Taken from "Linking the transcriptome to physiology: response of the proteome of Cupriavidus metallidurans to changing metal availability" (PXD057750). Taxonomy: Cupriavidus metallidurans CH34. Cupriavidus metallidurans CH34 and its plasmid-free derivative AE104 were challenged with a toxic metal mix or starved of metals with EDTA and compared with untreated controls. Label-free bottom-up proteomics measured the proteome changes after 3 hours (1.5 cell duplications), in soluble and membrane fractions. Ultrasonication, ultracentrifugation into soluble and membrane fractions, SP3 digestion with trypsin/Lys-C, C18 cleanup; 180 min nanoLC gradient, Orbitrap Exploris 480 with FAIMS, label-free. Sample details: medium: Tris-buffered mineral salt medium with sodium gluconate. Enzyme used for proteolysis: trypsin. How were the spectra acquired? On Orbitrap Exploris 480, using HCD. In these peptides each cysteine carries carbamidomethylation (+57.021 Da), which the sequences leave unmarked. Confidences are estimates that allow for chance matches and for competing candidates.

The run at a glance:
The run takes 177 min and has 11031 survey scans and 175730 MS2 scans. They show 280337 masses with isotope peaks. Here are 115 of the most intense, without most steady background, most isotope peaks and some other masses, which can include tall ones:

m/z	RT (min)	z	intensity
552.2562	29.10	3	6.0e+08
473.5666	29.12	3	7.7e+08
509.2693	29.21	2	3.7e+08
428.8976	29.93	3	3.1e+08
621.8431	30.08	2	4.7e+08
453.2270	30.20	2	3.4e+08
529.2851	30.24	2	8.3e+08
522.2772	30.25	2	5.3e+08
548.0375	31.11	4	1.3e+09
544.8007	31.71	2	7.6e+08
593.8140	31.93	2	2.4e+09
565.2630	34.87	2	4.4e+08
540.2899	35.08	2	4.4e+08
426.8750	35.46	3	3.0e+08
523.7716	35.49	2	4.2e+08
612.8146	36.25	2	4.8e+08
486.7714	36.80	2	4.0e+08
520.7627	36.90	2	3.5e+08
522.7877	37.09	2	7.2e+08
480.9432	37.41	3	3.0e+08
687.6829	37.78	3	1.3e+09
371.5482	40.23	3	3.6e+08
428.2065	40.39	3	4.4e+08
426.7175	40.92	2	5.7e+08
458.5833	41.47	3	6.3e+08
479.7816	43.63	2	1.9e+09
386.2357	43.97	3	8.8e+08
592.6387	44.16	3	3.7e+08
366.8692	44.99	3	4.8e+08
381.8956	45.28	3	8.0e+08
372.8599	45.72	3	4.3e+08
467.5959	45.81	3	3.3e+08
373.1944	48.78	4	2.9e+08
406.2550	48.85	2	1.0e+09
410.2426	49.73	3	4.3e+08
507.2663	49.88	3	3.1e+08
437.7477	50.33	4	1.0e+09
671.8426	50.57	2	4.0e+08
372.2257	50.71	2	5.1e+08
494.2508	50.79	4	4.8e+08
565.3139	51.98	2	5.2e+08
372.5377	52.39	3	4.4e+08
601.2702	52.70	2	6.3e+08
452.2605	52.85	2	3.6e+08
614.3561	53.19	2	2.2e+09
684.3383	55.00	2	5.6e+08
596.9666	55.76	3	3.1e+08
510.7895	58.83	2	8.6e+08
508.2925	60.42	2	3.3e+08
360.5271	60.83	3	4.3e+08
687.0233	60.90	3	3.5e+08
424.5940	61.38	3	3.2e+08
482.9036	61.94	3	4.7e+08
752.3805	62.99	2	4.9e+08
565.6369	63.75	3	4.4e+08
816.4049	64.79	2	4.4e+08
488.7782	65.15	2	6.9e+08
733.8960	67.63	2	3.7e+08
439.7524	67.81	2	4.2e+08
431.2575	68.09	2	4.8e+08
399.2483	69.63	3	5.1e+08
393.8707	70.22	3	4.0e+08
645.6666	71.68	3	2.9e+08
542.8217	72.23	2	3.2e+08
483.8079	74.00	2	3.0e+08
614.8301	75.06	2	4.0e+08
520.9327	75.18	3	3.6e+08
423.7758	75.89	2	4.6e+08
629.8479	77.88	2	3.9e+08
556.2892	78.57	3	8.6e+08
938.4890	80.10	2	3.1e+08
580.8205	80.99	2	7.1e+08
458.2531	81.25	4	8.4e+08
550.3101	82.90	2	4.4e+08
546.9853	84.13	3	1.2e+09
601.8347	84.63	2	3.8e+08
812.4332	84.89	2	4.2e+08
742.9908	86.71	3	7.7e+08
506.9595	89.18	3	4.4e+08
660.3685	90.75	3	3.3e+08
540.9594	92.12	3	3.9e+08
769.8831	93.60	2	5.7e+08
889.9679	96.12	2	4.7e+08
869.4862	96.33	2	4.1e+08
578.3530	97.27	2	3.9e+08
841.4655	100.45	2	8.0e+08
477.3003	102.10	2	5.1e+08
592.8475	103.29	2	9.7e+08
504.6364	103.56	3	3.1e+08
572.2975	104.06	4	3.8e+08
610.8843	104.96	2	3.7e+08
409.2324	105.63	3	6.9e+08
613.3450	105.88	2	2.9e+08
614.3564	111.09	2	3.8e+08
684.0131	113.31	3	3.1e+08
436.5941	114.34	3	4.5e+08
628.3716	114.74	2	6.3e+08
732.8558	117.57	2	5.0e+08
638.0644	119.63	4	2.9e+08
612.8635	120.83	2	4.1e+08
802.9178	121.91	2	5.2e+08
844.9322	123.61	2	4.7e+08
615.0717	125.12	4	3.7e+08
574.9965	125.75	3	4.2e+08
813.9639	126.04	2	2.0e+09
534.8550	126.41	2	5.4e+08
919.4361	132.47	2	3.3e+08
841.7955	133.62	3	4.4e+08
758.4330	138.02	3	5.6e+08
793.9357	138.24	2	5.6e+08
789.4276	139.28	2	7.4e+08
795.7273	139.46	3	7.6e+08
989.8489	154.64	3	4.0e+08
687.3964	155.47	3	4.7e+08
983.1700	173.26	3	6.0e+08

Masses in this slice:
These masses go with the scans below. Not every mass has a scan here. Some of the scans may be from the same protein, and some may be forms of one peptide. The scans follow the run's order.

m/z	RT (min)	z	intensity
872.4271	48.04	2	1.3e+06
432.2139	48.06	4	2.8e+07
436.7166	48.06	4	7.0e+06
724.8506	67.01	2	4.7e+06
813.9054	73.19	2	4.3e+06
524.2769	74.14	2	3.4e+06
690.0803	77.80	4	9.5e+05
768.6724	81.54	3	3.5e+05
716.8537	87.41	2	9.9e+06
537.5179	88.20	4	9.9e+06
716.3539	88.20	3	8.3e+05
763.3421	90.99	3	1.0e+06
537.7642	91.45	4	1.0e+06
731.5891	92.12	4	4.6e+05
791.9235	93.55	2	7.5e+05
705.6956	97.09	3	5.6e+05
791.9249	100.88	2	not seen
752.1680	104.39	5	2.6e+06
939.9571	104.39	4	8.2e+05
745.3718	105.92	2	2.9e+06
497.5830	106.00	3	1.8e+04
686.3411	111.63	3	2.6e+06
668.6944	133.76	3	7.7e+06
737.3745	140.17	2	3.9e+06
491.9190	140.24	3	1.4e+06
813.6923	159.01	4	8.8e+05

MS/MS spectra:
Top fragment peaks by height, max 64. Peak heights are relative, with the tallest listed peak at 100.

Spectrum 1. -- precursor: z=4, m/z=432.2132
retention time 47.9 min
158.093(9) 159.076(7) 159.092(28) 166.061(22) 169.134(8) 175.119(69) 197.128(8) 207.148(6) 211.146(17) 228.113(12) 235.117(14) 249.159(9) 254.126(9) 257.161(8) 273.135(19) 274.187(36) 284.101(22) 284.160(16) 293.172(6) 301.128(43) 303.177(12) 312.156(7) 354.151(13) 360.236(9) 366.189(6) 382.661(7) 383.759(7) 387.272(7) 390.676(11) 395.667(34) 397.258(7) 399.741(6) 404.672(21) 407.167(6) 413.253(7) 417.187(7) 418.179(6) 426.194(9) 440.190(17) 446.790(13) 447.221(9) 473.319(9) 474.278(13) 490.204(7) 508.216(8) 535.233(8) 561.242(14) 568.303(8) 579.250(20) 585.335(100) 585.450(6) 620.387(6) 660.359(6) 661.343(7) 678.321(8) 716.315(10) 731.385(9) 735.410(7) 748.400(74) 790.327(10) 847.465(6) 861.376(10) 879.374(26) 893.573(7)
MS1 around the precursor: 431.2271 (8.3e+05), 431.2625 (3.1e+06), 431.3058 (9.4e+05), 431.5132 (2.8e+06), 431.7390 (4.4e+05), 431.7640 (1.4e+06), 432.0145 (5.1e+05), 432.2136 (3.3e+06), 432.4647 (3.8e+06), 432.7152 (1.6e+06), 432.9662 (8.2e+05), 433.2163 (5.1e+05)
Interpretation: YHPHGDTAVYDT(-h2o)IVR [0.55]; else YHPHGDTAVYD(-h2o)TIVR [0.35]
Fragment ions, taking the likeliest candidate:
  158.093 y1-NH3
  169.134 int. T(-h2o)I-CO
  175.119 y1
  197.128 int. T(-h2o)I
  235.117 int. HP
  257.161 y2-NH3
  273.135 a2
  274.187 y2
  293.172 y5++
  301.128 b2
  312.156 int. DT(-h2o)I
  354.151 b6++
  366.189 y6-NH3++
  387.272 y3
  395.667 b7-H2O++
  404.672 b7++
  407.167 int. PHGD
  440.190 b8++
  508.216 int. PHGDT
  568.303 y5-NH3
  579.250 int. PHGDTA
  585.335 y5
  748.400 y6
  790.327 b7-H2O
  847.465 y7
  879.374 b8

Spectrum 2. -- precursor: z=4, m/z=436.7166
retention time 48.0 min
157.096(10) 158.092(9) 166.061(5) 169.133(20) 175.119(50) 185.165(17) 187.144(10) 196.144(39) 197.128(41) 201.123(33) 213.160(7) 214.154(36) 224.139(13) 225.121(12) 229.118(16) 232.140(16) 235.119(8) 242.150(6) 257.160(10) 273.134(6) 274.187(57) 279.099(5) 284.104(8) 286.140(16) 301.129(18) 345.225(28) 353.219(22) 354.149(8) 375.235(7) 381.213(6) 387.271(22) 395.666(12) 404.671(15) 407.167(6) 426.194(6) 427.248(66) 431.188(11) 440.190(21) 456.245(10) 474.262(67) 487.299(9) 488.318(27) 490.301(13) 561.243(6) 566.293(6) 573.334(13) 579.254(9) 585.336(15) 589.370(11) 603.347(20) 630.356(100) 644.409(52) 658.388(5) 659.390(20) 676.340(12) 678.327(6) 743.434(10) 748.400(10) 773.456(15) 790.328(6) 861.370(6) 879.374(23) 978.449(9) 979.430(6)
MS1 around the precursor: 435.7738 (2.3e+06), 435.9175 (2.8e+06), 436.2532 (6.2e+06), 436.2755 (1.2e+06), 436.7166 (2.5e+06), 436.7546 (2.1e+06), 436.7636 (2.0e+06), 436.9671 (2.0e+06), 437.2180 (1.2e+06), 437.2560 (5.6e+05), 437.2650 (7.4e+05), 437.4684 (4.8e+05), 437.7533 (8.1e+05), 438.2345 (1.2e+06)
Interpretation: YHPHGDTAVYDTIVR [0.99]
Fragment ions:
  158.092 y1-NH3
  175.119 y1
  257.160 y2-NH3
  273.134 a2
  274.187 y2
  301.129 b2
  354.149 b6++
  387.271 y3
  395.666 b7-H2O++
  404.671 b7++
  407.167 int. PHGD
  431.188 b8-H2O++
  440.190 b8++
  488.318 y4
  579.254 int. PHGDTA
  585.336 y5-H2O
  603.347 y5
  748.400 y6-H2O
  790.328 b7-H2O
  861.370 b8-H2O
  879.374 b8
  978.449 b9
Probable second peptide in the scan: VEGIVLSR, 2+, precursor 436.76. Ions: b2 229.118, b3 286.140, y3 375.235, y6 644.409, y7 773.456

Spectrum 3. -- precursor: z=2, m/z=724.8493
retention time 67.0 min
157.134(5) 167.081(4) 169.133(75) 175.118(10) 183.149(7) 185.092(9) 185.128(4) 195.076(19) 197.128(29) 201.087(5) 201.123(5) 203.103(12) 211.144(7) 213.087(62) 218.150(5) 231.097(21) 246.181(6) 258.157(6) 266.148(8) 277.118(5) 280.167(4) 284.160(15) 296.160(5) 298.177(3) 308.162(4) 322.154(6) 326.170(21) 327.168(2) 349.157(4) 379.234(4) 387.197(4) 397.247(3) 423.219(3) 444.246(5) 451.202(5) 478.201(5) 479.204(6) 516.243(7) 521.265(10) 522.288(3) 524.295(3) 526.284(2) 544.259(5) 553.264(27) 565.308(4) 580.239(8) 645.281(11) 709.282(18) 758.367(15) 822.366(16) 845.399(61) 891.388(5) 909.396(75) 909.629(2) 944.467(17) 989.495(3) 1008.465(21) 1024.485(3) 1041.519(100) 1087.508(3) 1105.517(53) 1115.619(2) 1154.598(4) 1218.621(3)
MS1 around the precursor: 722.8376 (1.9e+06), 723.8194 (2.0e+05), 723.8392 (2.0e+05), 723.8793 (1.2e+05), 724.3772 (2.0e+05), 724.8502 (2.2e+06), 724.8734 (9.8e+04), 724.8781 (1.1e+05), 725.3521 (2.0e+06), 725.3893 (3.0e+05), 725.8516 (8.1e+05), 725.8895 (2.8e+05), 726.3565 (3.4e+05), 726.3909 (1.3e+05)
Interpretation: ETLPVSLEEEM(ox)R [0.99]
Fragment ions:
  169.133 int. PV-CO
  175.118 y1
  183.149 int. LP-CO
  197.128 int. PV
  201.123 int. SL
  203.103 a2
  211.144 int. LP
  213.087 b2-H2O
  231.097 b2
  258.157 y2-CH4SO
  266.148 int. PVS-H2O
  284.160 int. PVS
  322.154 y2
  326.170 b3-H2O
  387.197 y3-CH4SO
  397.247 int. LPVS
  423.219 b4-H2O
  516.243 y4-CH4SO
  521.265 y9-CH4SO++
  522.288 b5-H2O
  526.284 int. PVSLE
  544.259 y9-H2O++
  553.264 y9++
  580.239 y4
  645.281 y5-CH4SO
  709.282 y5
  758.367 y6-CH4SO
  822.366 y6
  845.399 y7-CH4SO
  891.388 y7-H2O
  909.396 y7
  944.467 y8-CH4SO
  1008.465 y8
  1041.519 y9-CH4SO
  1087.508 y9-H2O
  1105.517 y9
  1154.598 y10-CH4SO

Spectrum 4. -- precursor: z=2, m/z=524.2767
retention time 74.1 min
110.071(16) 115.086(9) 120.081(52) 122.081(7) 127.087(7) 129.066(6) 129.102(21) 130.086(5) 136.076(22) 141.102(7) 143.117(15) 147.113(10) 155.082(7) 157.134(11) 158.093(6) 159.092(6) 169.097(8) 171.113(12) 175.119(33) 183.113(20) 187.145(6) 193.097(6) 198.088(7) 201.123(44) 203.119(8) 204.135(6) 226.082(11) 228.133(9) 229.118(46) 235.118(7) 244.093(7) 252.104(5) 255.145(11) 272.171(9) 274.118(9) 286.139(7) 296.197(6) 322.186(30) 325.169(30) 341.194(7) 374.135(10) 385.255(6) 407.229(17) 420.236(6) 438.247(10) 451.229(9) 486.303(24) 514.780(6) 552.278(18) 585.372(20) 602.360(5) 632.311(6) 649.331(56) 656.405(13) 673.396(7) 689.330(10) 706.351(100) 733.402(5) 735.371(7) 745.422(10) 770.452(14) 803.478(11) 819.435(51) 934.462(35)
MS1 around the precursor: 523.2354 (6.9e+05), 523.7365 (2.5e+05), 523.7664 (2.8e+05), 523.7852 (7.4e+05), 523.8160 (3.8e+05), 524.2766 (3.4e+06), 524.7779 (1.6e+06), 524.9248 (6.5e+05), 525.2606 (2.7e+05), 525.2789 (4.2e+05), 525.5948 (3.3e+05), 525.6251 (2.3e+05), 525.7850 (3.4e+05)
Interpretation: LDLGPTEFR [0.99]
Fragment ions:
  120.081 F immonium
  127.087 int. GP-CO
  143.117 int. LG-CO
  155.082 int. GP
  158.093 y1-NH3
  171.113 int. LG
  175.119 y1
  201.123 a2
  229.118 b2
  286.139 int. DLG
  322.186 y2
  325.169 y5++
  451.229 y3
  552.278 y4
  649.331 y5
  689.330 y6-NH3
  706.351 y6
  819.435 y7
  934.462 y8
Probable second peptide in the scan: QDFAVTLPR, 2+, precursor 523.79. Ions: b2 244.093, y2 272.171, y3 385.255, y4 486.303, y5 585.372, y6 656.405, y7 803.478

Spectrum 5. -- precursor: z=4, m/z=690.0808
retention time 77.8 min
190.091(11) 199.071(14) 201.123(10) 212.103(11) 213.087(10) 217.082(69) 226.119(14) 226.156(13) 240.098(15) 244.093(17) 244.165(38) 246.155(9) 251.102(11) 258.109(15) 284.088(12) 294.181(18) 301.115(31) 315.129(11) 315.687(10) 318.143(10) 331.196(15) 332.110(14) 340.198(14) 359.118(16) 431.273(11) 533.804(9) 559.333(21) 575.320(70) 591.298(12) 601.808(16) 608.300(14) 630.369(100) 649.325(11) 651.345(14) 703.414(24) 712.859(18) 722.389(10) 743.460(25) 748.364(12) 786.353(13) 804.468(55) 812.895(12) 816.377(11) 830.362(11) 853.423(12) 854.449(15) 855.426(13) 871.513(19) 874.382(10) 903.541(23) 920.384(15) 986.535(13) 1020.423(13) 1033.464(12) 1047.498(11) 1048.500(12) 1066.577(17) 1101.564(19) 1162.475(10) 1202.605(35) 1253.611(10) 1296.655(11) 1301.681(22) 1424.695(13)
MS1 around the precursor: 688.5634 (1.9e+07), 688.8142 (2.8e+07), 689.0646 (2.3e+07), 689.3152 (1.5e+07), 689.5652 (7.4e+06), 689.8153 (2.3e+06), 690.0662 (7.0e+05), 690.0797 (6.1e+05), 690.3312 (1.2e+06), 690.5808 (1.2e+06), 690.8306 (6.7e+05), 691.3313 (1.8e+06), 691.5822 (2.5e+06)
Interpretation: SEEQDKVM(ox)GLEAGADDYVTKPFSPK [0.99]
Fragment ions:
  199.071 b2-H2O
  217.082 b2
  226.156 y2-H2O
  240.098 int. EAG-H2O
  244.093 int. GAD
  244.165 y2
  258.109 int. EAG
  315.129 int. AGAD
  331.196 y3
  359.118 int. GADD
  533.804 y9++
  575.320 y5
  703.414 y6
  712.859 y13++
  748.364 y14++
  804.468 y7
  812.895 y15++
  816.377 b7
  903.541 y8
  1020.423 b9
  1066.577 y9
  1296.655 y11
  1424.695 y13

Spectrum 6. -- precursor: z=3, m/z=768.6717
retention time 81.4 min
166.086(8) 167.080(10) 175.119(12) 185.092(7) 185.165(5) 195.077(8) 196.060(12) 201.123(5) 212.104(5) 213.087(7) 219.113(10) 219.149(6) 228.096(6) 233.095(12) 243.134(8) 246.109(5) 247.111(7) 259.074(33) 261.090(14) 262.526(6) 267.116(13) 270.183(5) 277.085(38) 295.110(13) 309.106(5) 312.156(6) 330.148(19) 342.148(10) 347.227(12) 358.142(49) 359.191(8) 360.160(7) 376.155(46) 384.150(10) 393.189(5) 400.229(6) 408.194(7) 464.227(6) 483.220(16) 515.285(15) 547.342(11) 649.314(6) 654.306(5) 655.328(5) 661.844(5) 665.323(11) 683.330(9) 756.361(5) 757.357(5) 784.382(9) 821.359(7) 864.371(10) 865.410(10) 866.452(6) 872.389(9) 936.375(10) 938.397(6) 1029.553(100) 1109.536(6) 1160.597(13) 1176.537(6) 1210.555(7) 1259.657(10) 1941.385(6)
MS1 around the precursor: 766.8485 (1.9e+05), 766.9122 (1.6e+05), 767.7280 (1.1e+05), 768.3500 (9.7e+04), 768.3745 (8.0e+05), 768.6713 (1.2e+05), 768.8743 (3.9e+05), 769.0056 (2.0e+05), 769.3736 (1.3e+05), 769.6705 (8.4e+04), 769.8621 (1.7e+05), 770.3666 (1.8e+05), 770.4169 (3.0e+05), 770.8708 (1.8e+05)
Interpretation: YMLVDGQGNFGSVDGDNAAAM(ox)R [0.90]
Fragment ions:
  175.119 y1
  267.116 a2
  295.110 b2
  393.189 y3
  400.229 y4-CH4SO
  408.194 b3
  464.227 y4
  649.314 y6
  757.357 y8-CH4SO
  821.359 y8
  872.389 y9-CH4SO
  936.375 y9

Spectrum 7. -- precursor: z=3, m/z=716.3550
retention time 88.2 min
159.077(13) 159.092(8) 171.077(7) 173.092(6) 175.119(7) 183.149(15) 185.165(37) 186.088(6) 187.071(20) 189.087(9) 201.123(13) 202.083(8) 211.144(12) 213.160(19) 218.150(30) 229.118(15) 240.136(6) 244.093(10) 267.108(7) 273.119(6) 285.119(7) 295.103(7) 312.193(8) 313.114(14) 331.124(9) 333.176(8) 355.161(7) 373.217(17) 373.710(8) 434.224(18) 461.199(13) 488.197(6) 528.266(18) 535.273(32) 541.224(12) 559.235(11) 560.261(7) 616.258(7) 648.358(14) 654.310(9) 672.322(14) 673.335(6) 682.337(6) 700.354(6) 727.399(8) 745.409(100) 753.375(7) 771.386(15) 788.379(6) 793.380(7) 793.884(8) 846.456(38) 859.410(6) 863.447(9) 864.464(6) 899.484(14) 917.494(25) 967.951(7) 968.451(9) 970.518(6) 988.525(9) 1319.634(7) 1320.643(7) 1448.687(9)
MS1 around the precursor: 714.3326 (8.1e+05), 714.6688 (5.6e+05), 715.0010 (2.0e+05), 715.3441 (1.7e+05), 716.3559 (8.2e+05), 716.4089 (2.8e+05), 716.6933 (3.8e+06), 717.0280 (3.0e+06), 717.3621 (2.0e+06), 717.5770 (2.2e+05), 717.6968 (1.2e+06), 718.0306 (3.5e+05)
Interpretation: VLFAMHELNNDWNRPYK [0.90]
Fragment ions:
  159.092 W immonium
  185.165 a2
  213.160 b2
  528.266 b9++
  793.380 y12++
  793.884 y12++ isotope
  863.447 y6
  967.951 y15++
  968.451 y15++ isotope
  1319.634 y10
  1320.643 y10 isotope
  1448.687 y11

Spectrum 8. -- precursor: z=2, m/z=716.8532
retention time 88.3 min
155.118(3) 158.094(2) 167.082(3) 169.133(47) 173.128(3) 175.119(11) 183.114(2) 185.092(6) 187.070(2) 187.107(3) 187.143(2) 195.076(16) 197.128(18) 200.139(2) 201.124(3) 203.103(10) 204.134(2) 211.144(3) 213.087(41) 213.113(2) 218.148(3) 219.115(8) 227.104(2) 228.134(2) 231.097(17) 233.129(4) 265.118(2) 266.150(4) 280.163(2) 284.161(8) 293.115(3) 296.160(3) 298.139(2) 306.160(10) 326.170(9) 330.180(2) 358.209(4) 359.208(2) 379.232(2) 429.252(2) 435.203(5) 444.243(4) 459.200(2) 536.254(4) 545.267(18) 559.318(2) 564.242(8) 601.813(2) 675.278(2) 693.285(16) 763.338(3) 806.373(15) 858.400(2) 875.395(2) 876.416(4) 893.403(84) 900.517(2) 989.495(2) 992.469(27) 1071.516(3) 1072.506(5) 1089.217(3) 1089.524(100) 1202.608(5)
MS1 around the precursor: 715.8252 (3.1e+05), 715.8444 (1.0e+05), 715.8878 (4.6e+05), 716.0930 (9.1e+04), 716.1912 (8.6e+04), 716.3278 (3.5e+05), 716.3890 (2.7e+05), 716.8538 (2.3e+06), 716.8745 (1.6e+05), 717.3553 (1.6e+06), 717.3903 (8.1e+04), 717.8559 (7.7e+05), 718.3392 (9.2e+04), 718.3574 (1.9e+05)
Compared with scan 3, the neutral mass is about 15.99 Da lighter. Shared peaks include scan 3's b2 and y1. Shifted by that mass: scan 3's y2 to 306.160, y4 to 564.242, y5 to 693.285, y6 to 806.373, y7 to 893.403.
Interpretation: ETLPVSLEEEMR [0.99]
Fragment ions:
  158.094 y1-NH3
  169.133 int. PV-CO
  173.128 int. SL-CO
  175.119 y1
  183.114 int. SL-H2O
  187.107 int. VS
  197.128 int. PV
  201.124 int. SL
  203.103 a2
  211.144 int. LP
  213.087 b2-H2O
  231.097 b2
  266.150 int. PVS-H2O
  284.161 int. PVS
  306.160 y2
  326.170 b3-H2O
  435.203 y3
  536.254 y9-H2O++
  545.267 y9++
  564.242 y4
  601.813 y10++
  675.278 y5-H2O
  693.285 y5
  806.373 y6
  875.395 y7-H2O
  893.403 y7
  992.469 y8
  1071.516 y9-H2O
  1072.506 y9-NH3
  1089.524 y9
  1202.608 y10

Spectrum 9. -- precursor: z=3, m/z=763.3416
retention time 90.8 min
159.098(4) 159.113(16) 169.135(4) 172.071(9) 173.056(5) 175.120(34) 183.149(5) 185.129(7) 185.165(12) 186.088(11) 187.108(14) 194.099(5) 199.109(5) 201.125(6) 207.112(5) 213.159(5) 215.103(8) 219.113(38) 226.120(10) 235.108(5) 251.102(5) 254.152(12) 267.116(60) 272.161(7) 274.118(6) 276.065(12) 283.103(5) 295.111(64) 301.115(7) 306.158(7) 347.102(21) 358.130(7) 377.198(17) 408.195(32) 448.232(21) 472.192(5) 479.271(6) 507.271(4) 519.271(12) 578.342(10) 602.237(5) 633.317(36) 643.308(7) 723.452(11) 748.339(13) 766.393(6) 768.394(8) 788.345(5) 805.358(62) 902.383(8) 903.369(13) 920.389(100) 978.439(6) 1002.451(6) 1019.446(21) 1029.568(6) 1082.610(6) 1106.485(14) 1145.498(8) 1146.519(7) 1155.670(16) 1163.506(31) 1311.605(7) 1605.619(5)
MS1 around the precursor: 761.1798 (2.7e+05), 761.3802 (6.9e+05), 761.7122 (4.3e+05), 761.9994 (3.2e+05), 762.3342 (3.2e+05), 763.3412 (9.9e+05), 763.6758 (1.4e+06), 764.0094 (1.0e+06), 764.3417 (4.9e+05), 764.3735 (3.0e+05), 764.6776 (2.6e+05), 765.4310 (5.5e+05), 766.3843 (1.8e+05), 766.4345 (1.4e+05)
Relative to scan 6, this peptide measures about 15.99 Da lighter. Recurring here: scan 6's b2, b3 and y1. Shifted by that mass: that scan's y3 to 377.198, y4 to 448.232, y6 to 633.317, y8 to 805.358, y9 to 920.389.
Interpretation: YMLVDGQGNFGSVDGDNAAAMR [0.99]
Fragment ions:
  159.113 int. SV-CO
  172.071 int. GN
  173.056 int. DG
  175.120 y1
  185.165 int. LV-CO
  186.088 int. GQ
  187.108 int. SV
  213.159 int. LV
  215.103 int. VD
  267.116 a2
  295.111 b2
  301.115 int. DGQ
  306.158 y2
  377.198 y3
  408.195 b3
  448.232 y4
  479.271 a4
  507.271 b4
  519.271 y5
  633.317 y6
  748.339 y7
  788.345 y8-NH3
  805.358 y8
  902.383 y9-H2O
  903.369 y9-NH3
  920.389 y9
  978.439 b9
  1019.446 y10
  1106.485 y11
  1145.498 y12-H2O
  1163.506 y12

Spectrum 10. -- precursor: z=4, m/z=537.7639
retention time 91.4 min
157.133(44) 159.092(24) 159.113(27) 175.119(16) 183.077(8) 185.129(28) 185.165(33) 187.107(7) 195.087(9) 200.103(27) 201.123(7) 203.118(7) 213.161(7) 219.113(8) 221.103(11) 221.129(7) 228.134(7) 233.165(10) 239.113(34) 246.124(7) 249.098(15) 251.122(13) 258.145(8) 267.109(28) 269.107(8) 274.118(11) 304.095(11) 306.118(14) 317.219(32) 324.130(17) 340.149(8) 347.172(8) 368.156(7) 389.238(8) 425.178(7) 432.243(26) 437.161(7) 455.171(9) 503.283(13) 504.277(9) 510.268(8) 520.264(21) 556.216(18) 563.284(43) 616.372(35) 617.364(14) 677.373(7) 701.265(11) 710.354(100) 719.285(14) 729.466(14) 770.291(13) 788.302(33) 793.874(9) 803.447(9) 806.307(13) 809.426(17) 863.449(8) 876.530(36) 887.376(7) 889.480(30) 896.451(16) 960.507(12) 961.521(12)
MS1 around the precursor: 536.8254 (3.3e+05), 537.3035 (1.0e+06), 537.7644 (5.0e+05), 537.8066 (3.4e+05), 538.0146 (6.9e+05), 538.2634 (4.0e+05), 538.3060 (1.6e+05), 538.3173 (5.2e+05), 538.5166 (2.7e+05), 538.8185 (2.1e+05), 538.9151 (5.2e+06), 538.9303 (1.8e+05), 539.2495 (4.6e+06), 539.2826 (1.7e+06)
Interpretation: VLFAMHELN(deam)NDWNRPYK [0.30]; else VLFAMHELNN(deam)DWNRPYK [0.25]
Fragment ions, taking the likeliest candidate:
  159.092 W immonium
  185.165 a2
  213.161 b2
  677.373 y5
  793.874 y12++
  863.449 y6

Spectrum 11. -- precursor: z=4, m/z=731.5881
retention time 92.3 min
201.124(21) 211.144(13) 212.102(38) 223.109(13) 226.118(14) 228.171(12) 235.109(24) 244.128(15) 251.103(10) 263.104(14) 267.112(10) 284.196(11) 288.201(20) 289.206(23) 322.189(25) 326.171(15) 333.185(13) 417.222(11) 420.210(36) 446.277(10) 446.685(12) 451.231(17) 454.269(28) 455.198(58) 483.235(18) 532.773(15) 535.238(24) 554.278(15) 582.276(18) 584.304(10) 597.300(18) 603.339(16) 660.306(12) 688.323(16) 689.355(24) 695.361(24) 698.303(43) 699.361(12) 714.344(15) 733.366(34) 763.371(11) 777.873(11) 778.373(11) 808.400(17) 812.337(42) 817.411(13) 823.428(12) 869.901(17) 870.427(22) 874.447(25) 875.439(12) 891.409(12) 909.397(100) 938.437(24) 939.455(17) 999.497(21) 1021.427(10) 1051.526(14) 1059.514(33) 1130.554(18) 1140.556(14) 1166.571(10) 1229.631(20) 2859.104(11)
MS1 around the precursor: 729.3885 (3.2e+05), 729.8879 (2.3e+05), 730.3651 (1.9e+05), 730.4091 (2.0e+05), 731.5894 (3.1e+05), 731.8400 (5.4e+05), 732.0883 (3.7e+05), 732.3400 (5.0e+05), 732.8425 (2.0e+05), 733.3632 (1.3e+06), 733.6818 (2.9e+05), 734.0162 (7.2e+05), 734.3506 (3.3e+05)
Interpretation: IAHEMLQDIDKETVDFEPNYDGSEK [0.99]
Fragment ions:
  226.118 b4++
  322.189 b3
  420.210 y4
  446.685 y8-NH3++
  451.231 b4
  455.198 y8++
  535.238 y5
  554.278 a5
  582.276 b5
  695.361 b6
  698.303 y6
  812.337 y7
  823.428 b7
  909.397 y8
  938.437 b8
  1021.427 y9-NH3
  1051.526 b9
  1166.571 b10

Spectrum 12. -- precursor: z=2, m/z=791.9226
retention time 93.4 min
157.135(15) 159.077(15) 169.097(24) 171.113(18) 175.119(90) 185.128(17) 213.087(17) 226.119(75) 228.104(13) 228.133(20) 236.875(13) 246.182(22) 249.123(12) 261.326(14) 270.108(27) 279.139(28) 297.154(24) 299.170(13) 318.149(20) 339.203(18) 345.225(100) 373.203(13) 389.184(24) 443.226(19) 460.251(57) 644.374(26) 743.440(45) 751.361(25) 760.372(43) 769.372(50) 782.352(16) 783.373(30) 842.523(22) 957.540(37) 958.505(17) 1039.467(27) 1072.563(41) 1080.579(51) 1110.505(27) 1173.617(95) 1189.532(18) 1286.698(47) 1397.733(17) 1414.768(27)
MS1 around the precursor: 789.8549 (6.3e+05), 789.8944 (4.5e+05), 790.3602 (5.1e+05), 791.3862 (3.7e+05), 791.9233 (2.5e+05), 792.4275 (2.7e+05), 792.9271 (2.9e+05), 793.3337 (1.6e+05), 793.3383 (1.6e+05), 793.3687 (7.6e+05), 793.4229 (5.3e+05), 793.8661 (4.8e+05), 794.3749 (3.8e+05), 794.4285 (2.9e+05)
Interpretation: APQLTDDVVAIN(deam)GLR [0.99]
Fragment ions:
  157.135 int. AI-CO
  169.097 b2
  171.113 int. VA
  175.119 y1
  185.128 int. AI
  226.119 int. PQ
  297.154 b3
  339.203 int. PQL
  345.225 y3
  443.226 y4-NH3
  460.251 y4
  644.374 y6
  743.440 y7
  842.523 y8
  957.540 y9
  1072.563 y10
  1173.617 y11
  1286.698 y12
  1397.733 y13-NH3
  1414.768 y13

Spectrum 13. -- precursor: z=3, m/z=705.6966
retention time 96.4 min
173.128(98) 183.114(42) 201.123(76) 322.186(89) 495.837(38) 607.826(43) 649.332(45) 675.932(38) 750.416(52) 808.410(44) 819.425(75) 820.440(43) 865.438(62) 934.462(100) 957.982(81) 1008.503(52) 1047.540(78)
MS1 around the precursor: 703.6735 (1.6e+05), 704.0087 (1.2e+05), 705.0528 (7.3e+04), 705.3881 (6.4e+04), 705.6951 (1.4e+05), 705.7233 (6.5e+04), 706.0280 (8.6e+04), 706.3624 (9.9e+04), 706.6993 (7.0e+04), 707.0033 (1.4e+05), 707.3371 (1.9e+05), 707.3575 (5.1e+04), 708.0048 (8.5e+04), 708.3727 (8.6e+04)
Compared with scan 4, the neutral mass is about 1067.53 Da heavier. Shared peaks include that scan's y2, y5, y7 and y8.
Interpretation: VTGQDDGGPIKLDLGPTEFR [0.90]
Fragment ions:
  173.128 a2
  183.114 b2-H2O
  201.123 b2
  322.186 y2
  649.332 y5
  750.416 y14++
  819.425 y7
  865.438 y16++
  934.462 y8
  957.982 y18++
  1008.503 y19++
  1047.540 y9

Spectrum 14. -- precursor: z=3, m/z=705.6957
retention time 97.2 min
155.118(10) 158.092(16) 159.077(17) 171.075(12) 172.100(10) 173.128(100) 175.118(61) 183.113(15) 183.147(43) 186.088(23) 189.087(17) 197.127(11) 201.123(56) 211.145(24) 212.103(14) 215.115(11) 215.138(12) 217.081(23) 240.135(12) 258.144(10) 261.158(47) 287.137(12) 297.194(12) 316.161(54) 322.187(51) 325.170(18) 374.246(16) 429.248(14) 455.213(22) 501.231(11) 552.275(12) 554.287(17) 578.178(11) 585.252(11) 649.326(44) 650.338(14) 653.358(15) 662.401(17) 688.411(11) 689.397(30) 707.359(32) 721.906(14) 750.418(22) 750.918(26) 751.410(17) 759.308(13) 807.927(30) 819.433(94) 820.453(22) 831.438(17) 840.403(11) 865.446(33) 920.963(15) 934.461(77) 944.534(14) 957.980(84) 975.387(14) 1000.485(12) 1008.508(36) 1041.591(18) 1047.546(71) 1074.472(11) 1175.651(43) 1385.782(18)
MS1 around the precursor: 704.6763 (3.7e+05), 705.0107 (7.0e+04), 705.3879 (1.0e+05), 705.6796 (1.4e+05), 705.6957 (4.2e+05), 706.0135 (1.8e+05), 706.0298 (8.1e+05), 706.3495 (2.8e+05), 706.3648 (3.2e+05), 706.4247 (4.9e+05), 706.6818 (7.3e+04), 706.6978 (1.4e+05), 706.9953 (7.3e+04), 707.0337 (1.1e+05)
Same precursor as scan 13. The peaks in common include that scan's y5, y7, y8, y9, y14++, y16++, y18++ and y19++.
Interpretation: VTGQDDGGPIKLDLGPTEFR [0.99]
Fragment ions:
  158.092 y1-NH3
  159.077 int. TG
  173.128 a2
  175.118 y1
  183.113 b2-H2O
  186.088 int. GQ
  201.123 b2
  211.145 int. PI
  212.103 int. GGP
  240.135 b3-H2O
  258.144 b3
  287.137 int. TGQ
  316.161 y5-H2O++
  322.187 y2
  325.170 y5++
  501.231 b5
  552.275 y4
  649.326 y5
  721.906 y13++
  750.418 y14++
  750.918 y14++ isotope
  807.927 y15++
  819.433 y7
  865.446 y16++
  920.963 y17-NH3++
  934.461 y8
  957.980 y18++
  1008.508 y19++
  1047.546 y9
  1175.651 y10
  1385.782 y12

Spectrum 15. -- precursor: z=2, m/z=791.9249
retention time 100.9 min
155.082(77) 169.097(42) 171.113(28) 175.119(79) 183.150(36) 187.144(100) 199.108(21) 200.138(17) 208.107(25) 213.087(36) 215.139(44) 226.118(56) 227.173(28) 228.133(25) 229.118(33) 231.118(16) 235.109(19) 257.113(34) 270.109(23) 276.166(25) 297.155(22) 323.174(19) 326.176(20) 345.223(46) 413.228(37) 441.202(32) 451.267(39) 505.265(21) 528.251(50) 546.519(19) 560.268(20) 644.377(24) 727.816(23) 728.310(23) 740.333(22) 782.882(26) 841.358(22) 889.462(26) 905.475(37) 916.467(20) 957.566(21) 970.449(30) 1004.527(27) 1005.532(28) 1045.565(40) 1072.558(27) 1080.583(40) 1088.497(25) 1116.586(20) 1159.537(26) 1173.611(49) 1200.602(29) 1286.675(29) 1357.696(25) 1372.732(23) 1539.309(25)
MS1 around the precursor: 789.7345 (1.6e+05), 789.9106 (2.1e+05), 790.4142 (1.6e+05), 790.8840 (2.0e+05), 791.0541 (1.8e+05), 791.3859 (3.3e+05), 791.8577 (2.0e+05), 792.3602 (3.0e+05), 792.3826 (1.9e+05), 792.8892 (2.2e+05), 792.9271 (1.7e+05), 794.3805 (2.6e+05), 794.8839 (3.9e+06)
The same precursor as scan 12, but 7 min later. Shared peaks include that scan's b2, b3, y1, y3, y6, y10, y11 and y12.
Interpretation: APQLTDDVVAIN(deam)GLR [0.98]
Fragment ions:
  169.097 b2
  175.119 y1
  297.155 b3
  345.223 y3
  644.377 y6
  1072.558 y10
  1173.611 y11
  1286.675 y12

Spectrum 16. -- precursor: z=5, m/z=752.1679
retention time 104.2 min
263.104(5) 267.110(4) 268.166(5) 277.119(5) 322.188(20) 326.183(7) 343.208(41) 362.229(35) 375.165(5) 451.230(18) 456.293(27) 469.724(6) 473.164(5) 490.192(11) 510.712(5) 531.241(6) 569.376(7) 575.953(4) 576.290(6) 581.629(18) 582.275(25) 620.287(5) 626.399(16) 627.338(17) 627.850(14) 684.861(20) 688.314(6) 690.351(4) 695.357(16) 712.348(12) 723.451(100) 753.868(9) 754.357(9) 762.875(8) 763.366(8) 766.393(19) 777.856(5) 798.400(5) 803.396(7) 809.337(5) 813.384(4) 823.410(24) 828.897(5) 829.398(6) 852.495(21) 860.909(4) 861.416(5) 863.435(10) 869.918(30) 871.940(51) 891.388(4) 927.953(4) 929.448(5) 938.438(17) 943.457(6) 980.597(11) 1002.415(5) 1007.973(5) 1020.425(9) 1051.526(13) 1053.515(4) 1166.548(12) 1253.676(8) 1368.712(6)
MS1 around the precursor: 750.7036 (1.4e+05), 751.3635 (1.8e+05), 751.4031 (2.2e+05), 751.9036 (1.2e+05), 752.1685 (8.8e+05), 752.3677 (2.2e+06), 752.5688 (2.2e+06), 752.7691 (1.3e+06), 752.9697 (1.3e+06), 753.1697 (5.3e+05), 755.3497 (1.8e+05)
Compared with scan 11, the neutral mass is about 833.48 Da heavier. Recurring here: scan 11's b3, b4, b5, b6, b7, b8, b9 and b10. Moved by the same mass, divided by the ion's charge: scan 11's y4 to 1253.676 (y12 here), y5 to 1368.712 (y13 here), y8++ to 871.940 (y16++ here).
Interpretation: IAHEMLQDIDKETVDFEPNYDGSEKEPGILPAR [0.99]
Fragment ions:
  263.104 int. DF
  267.110 int. HE
  268.166 int. PGI
  277.119 int. FE
  322.188 b3
  326.183 y3-NH3
  343.208 y3
  362.229 y7++
  375.165 int. PNY
  451.230 b4
  456.293 y4
  469.724 b8++
  490.192 int. PNYD
  569.376 y5
  581.629 y16+++
  582.275 b5
  626.399 y6
  627.338 y12++
  684.861 y13++
  695.357 b6
  712.348 b12++
  723.451 y7
  753.868 b13-H2O++
  754.357 b13-NH3++
  762.875 b13++
  766.393 y14++
  803.396 b14-H2O++
  823.410 b7
  852.495 y8
  860.909 b15-H2O++
  861.416 b15-NH3++
  863.435 y16-NH3++
  869.918 b15++
  871.940 y16++
  927.953 y17-NH3++
  938.438 b8
  943.457 b16++
  980.597 y9
  1007.973 b17++
  1051.526 b9
  1166.548 b10
  1253.676 y12
  1368.712 y13

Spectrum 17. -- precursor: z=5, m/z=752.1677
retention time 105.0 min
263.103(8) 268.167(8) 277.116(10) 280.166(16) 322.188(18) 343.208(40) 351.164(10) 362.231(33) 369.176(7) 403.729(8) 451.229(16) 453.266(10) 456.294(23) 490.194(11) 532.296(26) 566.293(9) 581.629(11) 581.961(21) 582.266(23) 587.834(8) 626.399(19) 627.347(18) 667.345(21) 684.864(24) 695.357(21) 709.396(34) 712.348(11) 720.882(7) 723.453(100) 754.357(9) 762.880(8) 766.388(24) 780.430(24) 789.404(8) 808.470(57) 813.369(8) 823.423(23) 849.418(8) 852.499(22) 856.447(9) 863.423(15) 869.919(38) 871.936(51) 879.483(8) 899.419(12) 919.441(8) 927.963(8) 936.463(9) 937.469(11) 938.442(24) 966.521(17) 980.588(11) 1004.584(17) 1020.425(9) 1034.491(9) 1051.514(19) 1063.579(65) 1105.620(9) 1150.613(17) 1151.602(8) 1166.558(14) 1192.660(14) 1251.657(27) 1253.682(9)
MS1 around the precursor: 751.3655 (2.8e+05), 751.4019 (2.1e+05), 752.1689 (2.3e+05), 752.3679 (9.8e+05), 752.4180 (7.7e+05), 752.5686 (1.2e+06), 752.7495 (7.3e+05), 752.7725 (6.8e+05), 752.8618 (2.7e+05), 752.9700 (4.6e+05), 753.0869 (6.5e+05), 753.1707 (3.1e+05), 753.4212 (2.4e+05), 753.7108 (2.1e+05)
The same precursor as scan 16. The peaks in common include that scan's y8, y9, y12, y12++, y13++, y14++, y16++ and y16+++.
Interpretation: IAHEMLQDIDKETVDFEPNYDGSEKEPGILPAR [0.99]
Fragment ions:
  263.103 int. DF
  268.167 int. PGI
  277.116 int. FE
  322.188 b3
  343.208 y3
  362.231 y7++
  451.229 b4
  456.294 y4
  490.194 int. PNYD
  581.629 y16+++
  581.961 y16+++ isotope
  582.266 b5
  626.399 y6
  627.347 y12++
  684.864 y13++
  695.357 b6
  712.348 b12++
  723.453 y7
  754.357 b13-NH3++
  762.880 b13++
  766.388 y14++
  823.423 b7
  852.499 y8
  863.423 y16-NH3++
  869.919 b15++
  871.936 y16++
  927.963 y17-NH3++
  936.463 y17++
  938.442 b8
  980.588 y9
  1034.491 b9-NH3
  1051.514 b9
  1166.558 b10
  1253.682 y12
Probable second peptide in the scan: LRQPVDVPVTSPSVLTEVYR, 3+, precursor 752.42. Ions: y4 566.293, y5 667.345, b6 709.396, y6 780.430, b7 808.470, y8 966.521, b9 1004.584, y9 1063.579, y10 1150.613, y11 1251.657

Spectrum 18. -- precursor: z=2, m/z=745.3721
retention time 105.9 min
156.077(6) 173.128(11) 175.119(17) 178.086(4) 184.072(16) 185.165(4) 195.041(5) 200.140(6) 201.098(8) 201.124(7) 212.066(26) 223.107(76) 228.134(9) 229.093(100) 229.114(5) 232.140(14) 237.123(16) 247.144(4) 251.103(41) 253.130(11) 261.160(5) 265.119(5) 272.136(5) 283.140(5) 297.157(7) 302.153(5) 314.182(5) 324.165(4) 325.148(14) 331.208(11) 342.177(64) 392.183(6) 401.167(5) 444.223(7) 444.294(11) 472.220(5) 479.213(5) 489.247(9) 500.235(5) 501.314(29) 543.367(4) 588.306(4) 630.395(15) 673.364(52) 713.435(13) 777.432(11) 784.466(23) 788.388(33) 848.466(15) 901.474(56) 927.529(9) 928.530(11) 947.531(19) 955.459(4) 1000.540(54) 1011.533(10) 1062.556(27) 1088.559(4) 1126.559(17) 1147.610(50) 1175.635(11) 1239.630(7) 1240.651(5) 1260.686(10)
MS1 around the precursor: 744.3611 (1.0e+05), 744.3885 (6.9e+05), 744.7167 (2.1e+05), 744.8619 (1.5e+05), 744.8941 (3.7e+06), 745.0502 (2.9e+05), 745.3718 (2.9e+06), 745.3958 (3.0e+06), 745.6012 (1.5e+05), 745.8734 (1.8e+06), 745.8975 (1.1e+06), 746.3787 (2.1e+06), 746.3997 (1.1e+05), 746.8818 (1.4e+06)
Interpretation: SYLDYAM(ox)SVIVGR [0.99]
Fragment ions:
  175.119 y1
  223.107 a2
  232.140 y2
  251.103 b2
  314.182 y3-NH3
  331.208 y3
  392.183 int. YLD
  444.294 y4
  479.213 b4
  543.367 y5
  630.395 y6
  713.435 y7-CH4SO
  777.432 y7
  784.466 y8-CH4SO
  848.466 y8
  947.531 y9-CH4SO
  1011.533 y9
  1062.556 y10-CH4SO
  1126.559 y10
  1239.630 y11

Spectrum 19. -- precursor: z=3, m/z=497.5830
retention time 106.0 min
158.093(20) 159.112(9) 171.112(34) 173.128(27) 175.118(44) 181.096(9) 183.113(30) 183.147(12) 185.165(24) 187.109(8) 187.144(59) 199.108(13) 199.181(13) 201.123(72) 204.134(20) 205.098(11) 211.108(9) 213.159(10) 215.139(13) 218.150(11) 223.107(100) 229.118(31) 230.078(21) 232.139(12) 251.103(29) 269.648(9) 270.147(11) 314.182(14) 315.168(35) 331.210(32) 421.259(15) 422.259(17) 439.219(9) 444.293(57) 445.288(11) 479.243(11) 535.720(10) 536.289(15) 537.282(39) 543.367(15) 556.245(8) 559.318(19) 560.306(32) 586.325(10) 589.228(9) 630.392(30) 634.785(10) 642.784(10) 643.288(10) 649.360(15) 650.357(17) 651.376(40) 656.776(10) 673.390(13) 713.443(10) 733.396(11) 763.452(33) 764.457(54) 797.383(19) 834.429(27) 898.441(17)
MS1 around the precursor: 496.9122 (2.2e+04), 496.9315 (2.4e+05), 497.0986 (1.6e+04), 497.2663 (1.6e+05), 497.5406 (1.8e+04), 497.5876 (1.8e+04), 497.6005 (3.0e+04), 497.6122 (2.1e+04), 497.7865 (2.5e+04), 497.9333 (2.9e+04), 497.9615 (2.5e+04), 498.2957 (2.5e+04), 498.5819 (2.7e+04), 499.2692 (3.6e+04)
Interpretation: SYLDYAM(ox)SVIVGR via the M+1 peak [0.99]
Fragment ions:
  158.093 y1-NH3
  175.118 y1
  223.107 a2
  232.139 y2
  251.103 b2
  314.182 y3-NH3
  331.210 y3
  444.293 y4
  543.367 y5
  630.392 y6

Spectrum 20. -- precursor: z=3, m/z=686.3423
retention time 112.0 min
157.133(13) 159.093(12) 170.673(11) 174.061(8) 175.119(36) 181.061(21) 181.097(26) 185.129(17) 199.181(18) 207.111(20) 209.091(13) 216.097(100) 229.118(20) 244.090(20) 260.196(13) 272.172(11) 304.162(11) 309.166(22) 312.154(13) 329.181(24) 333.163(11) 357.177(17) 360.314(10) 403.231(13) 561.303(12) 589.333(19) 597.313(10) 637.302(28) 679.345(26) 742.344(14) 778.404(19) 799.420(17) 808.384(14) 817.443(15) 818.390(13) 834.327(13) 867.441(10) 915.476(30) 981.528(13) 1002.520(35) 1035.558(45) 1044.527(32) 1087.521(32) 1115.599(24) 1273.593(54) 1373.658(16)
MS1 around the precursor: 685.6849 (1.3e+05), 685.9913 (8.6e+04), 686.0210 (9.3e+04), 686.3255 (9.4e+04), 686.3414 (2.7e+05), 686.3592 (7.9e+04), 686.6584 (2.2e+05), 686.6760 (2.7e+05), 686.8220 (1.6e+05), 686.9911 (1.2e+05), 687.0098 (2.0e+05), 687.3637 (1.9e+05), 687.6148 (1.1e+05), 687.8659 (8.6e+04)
Interpretation: SQLLDQVWGDHVFVEER [0.98]
Fragment ions:
  159.093 W immonium
  175.119 y1
  216.097 b2
  229.118 int. LD
  304.162 y2
  312.154 b3-NH3
  329.181 b3
  357.177 int. LDQ
  637.302 y10++
  679.345 y5
  742.344 y12-NH3++
  778.404 y6
  808.384 y13++
  915.476 y7
  1087.521 y9
  1273.593 y10

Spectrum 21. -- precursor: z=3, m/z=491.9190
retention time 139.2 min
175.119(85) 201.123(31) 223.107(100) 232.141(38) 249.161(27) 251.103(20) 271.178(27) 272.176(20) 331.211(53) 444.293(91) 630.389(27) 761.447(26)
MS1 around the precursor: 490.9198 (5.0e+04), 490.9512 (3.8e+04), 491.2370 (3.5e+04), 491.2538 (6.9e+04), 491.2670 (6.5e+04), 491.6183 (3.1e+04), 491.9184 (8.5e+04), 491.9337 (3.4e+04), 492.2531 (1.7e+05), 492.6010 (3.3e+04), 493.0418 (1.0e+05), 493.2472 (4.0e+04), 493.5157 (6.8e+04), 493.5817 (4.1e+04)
Relative to scan 18, the neutral mass is about 15.99 Da lighter. Recurring here: scan 18's b2, y1, y2, y3, y4 and y6.
Interpretation: SYLDYAMSVIVGR [0.99]
Fragment ions:
  175.119 y1
  223.107 a2
  232.141 y2
  251.103 b2
  331.211 y3
  444.293 y4
  630.389 y6

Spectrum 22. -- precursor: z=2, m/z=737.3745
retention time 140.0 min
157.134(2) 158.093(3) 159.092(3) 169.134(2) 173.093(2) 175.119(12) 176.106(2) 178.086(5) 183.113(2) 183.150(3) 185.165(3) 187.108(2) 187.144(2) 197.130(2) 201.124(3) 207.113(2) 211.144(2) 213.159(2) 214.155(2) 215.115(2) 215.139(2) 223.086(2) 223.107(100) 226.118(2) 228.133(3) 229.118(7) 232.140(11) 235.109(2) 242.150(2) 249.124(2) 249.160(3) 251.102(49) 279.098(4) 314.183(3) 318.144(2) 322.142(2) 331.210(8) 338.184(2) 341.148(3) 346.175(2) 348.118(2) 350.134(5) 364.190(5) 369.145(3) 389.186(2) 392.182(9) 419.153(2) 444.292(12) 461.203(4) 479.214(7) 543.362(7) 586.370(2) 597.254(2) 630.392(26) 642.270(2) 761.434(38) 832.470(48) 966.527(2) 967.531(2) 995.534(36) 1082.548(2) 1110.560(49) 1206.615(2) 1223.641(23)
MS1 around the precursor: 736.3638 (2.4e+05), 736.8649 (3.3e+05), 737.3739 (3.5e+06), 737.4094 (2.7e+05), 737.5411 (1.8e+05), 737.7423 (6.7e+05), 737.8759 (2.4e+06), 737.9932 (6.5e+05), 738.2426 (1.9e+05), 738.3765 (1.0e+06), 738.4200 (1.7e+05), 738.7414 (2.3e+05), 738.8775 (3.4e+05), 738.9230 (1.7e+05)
The same neutral mass as scan 21, at another charge. The peaks in common include that scan's b2, y1, y2, y3, y4 and y6.
Interpretation: SYLDYAMSVIVGR [0.99]
Fragment ions:
  158.093 y1-NH3
  175.119 y1
  185.165 int. VI-CO
  187.108 int. SV
  201.124 int. LD-CO
  207.113 int. YA-CO
  213.159 int. VI
  215.115 y2-NH3
  223.107 a2
  229.118 int. LD
  232.140 y2
  235.109 int. YA
  251.102 b2
  279.098 int. DY
  314.183 y3-NH3
  331.210 y3
  346.175 b3-H2O
  350.134 int. DYA
  364.190 b3
  389.186 int. AMSV
  392.182 int. YLD
  444.292 y4
  461.203 b4-H2O
  479.214 b4
  543.362 y5
  630.392 y6
  761.434 y7
  832.470 y8
  995.534 y9
  1110.560 y10
  1206.615 y11-NH3
  1223.641 y11

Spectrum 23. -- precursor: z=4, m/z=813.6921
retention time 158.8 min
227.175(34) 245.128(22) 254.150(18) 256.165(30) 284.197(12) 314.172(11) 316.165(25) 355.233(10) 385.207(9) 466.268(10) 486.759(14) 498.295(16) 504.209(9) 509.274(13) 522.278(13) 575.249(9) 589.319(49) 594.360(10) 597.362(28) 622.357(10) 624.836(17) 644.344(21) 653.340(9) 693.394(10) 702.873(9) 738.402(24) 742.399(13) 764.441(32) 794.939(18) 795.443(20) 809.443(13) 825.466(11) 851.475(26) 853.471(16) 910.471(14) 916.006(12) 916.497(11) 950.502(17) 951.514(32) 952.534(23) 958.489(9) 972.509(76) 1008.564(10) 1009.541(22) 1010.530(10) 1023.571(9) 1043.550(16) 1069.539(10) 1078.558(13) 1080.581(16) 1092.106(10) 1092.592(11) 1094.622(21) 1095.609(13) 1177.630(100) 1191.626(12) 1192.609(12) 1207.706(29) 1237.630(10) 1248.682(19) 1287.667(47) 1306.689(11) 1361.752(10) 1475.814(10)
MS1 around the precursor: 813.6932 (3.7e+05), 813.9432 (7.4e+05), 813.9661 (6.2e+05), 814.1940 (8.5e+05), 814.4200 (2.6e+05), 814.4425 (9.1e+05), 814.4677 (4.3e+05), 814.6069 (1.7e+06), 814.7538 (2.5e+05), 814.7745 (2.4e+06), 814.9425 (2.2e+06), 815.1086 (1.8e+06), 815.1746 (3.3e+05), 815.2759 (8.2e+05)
Interpretation: PSSILVVEDEPAIAELIAVNLQHAGHYPIR [0.99]
Fragment ions:
  256.165 int. AIA
  284.197 int. IAV
  314.172 int. IAE
  385.207 b4
  498.295 b5
  597.362 b6
  653.340 y11++
  702.873 y12++
  738.402 y13++
  742.399 y6
  794.939 y14++
  795.443 y14++ isotope
  809.443 parent-NH3++++
  825.466 b8
  851.475 y15++
  916.006 y16++
  950.502 y8
  951.514 y17++
  1069.539 b10
  1078.558 y9
  1092.106 y20++
  1191.626 y10
  1237.630 b12
  1475.814 y13

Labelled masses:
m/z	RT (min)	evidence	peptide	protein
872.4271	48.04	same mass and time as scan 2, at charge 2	YHPHGDTAVYDTIVR	gyrA
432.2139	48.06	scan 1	YHPHGDTAVYDT(-h2o)IVR (site uncertain)	gyrA
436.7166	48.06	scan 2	YHPHGDTAVYDTIVR	gyrA
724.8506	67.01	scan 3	ETLPVSLEEEM(ox)R	gyrA
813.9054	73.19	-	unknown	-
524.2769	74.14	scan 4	LDLGPTEFR	phoB
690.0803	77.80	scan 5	SEEQDKVM(ox)GLEAGADDYVTKPFSPK	phoB
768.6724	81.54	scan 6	YMLVDGQGNFGSVDGDNAAAM(ox)R	gyrA
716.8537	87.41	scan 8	ETLPVSLEEEMR	gyrA
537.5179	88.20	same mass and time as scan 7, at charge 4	VLFAMHELNNDWNRPYK	gyrA
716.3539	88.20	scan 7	VLFAMHELNNDWNRPYK	gyrA
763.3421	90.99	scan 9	YMLVDGQGNFGSVDGDNAAAMR	gyrA
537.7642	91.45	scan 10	VLFAMHELN(deam)NDWNRPYK (only a guess)	gyrA, if the peptide is right
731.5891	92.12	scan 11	IAHEMLQDIDKETVDFEPNYDGSEK	gyrA
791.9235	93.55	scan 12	APQLTDDVVAIN(deam)GLR	phoB
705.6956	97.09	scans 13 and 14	VTGQDDGGPIKLDLGPTEFR	phoB
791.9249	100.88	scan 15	APQLTDDVVAIN(deam)GLR	phoB
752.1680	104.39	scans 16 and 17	IAHEMLQDIDKETVDFEPNYDGSEKEPGILPAR	gyrA
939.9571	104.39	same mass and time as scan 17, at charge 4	IAHEMLQDIDKETVDFEPNYDGSEKEPGILPAR	gyrA
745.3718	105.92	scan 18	SYLDYAM(ox)SVIVGR	gyrA
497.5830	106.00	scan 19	SYLDYAM(ox)SVIVGR via the M+1 peak	gyrA
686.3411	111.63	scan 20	SQLLDQVWGDHVFVEER	phoB
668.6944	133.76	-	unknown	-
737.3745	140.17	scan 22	SYLDYAMSVIVGR	gyrA
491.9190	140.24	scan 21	SYLDYAMSVIVGR	gyrA
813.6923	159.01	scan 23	PSSILVVEDEPAIAELIAVNLQHAGHYPIR	phoB

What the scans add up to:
- Scans 1, 2, 3, 6, 7, 8, 9, 11, 16, 17, 18, 19, 21 and 22: 7 peptides of DNA gyrase subunit A (gyrA, Q1LQH7). These scans cover residues 7-18, 20-32, 48-64, 77-91, 100-121 and 130-162 of its 897 residues. Scan 10 may belong here too.
- Scans 4, 5, 12, 13, 14, 15, 20 and 23: 6 peptides of Phosphate regulon transcriptional regulatory protein PhoB (phoB, Q1LLB7). These scans cover residues 2-31, 86-110, 124-138, 146-165 and 181-197 of its 235 residues.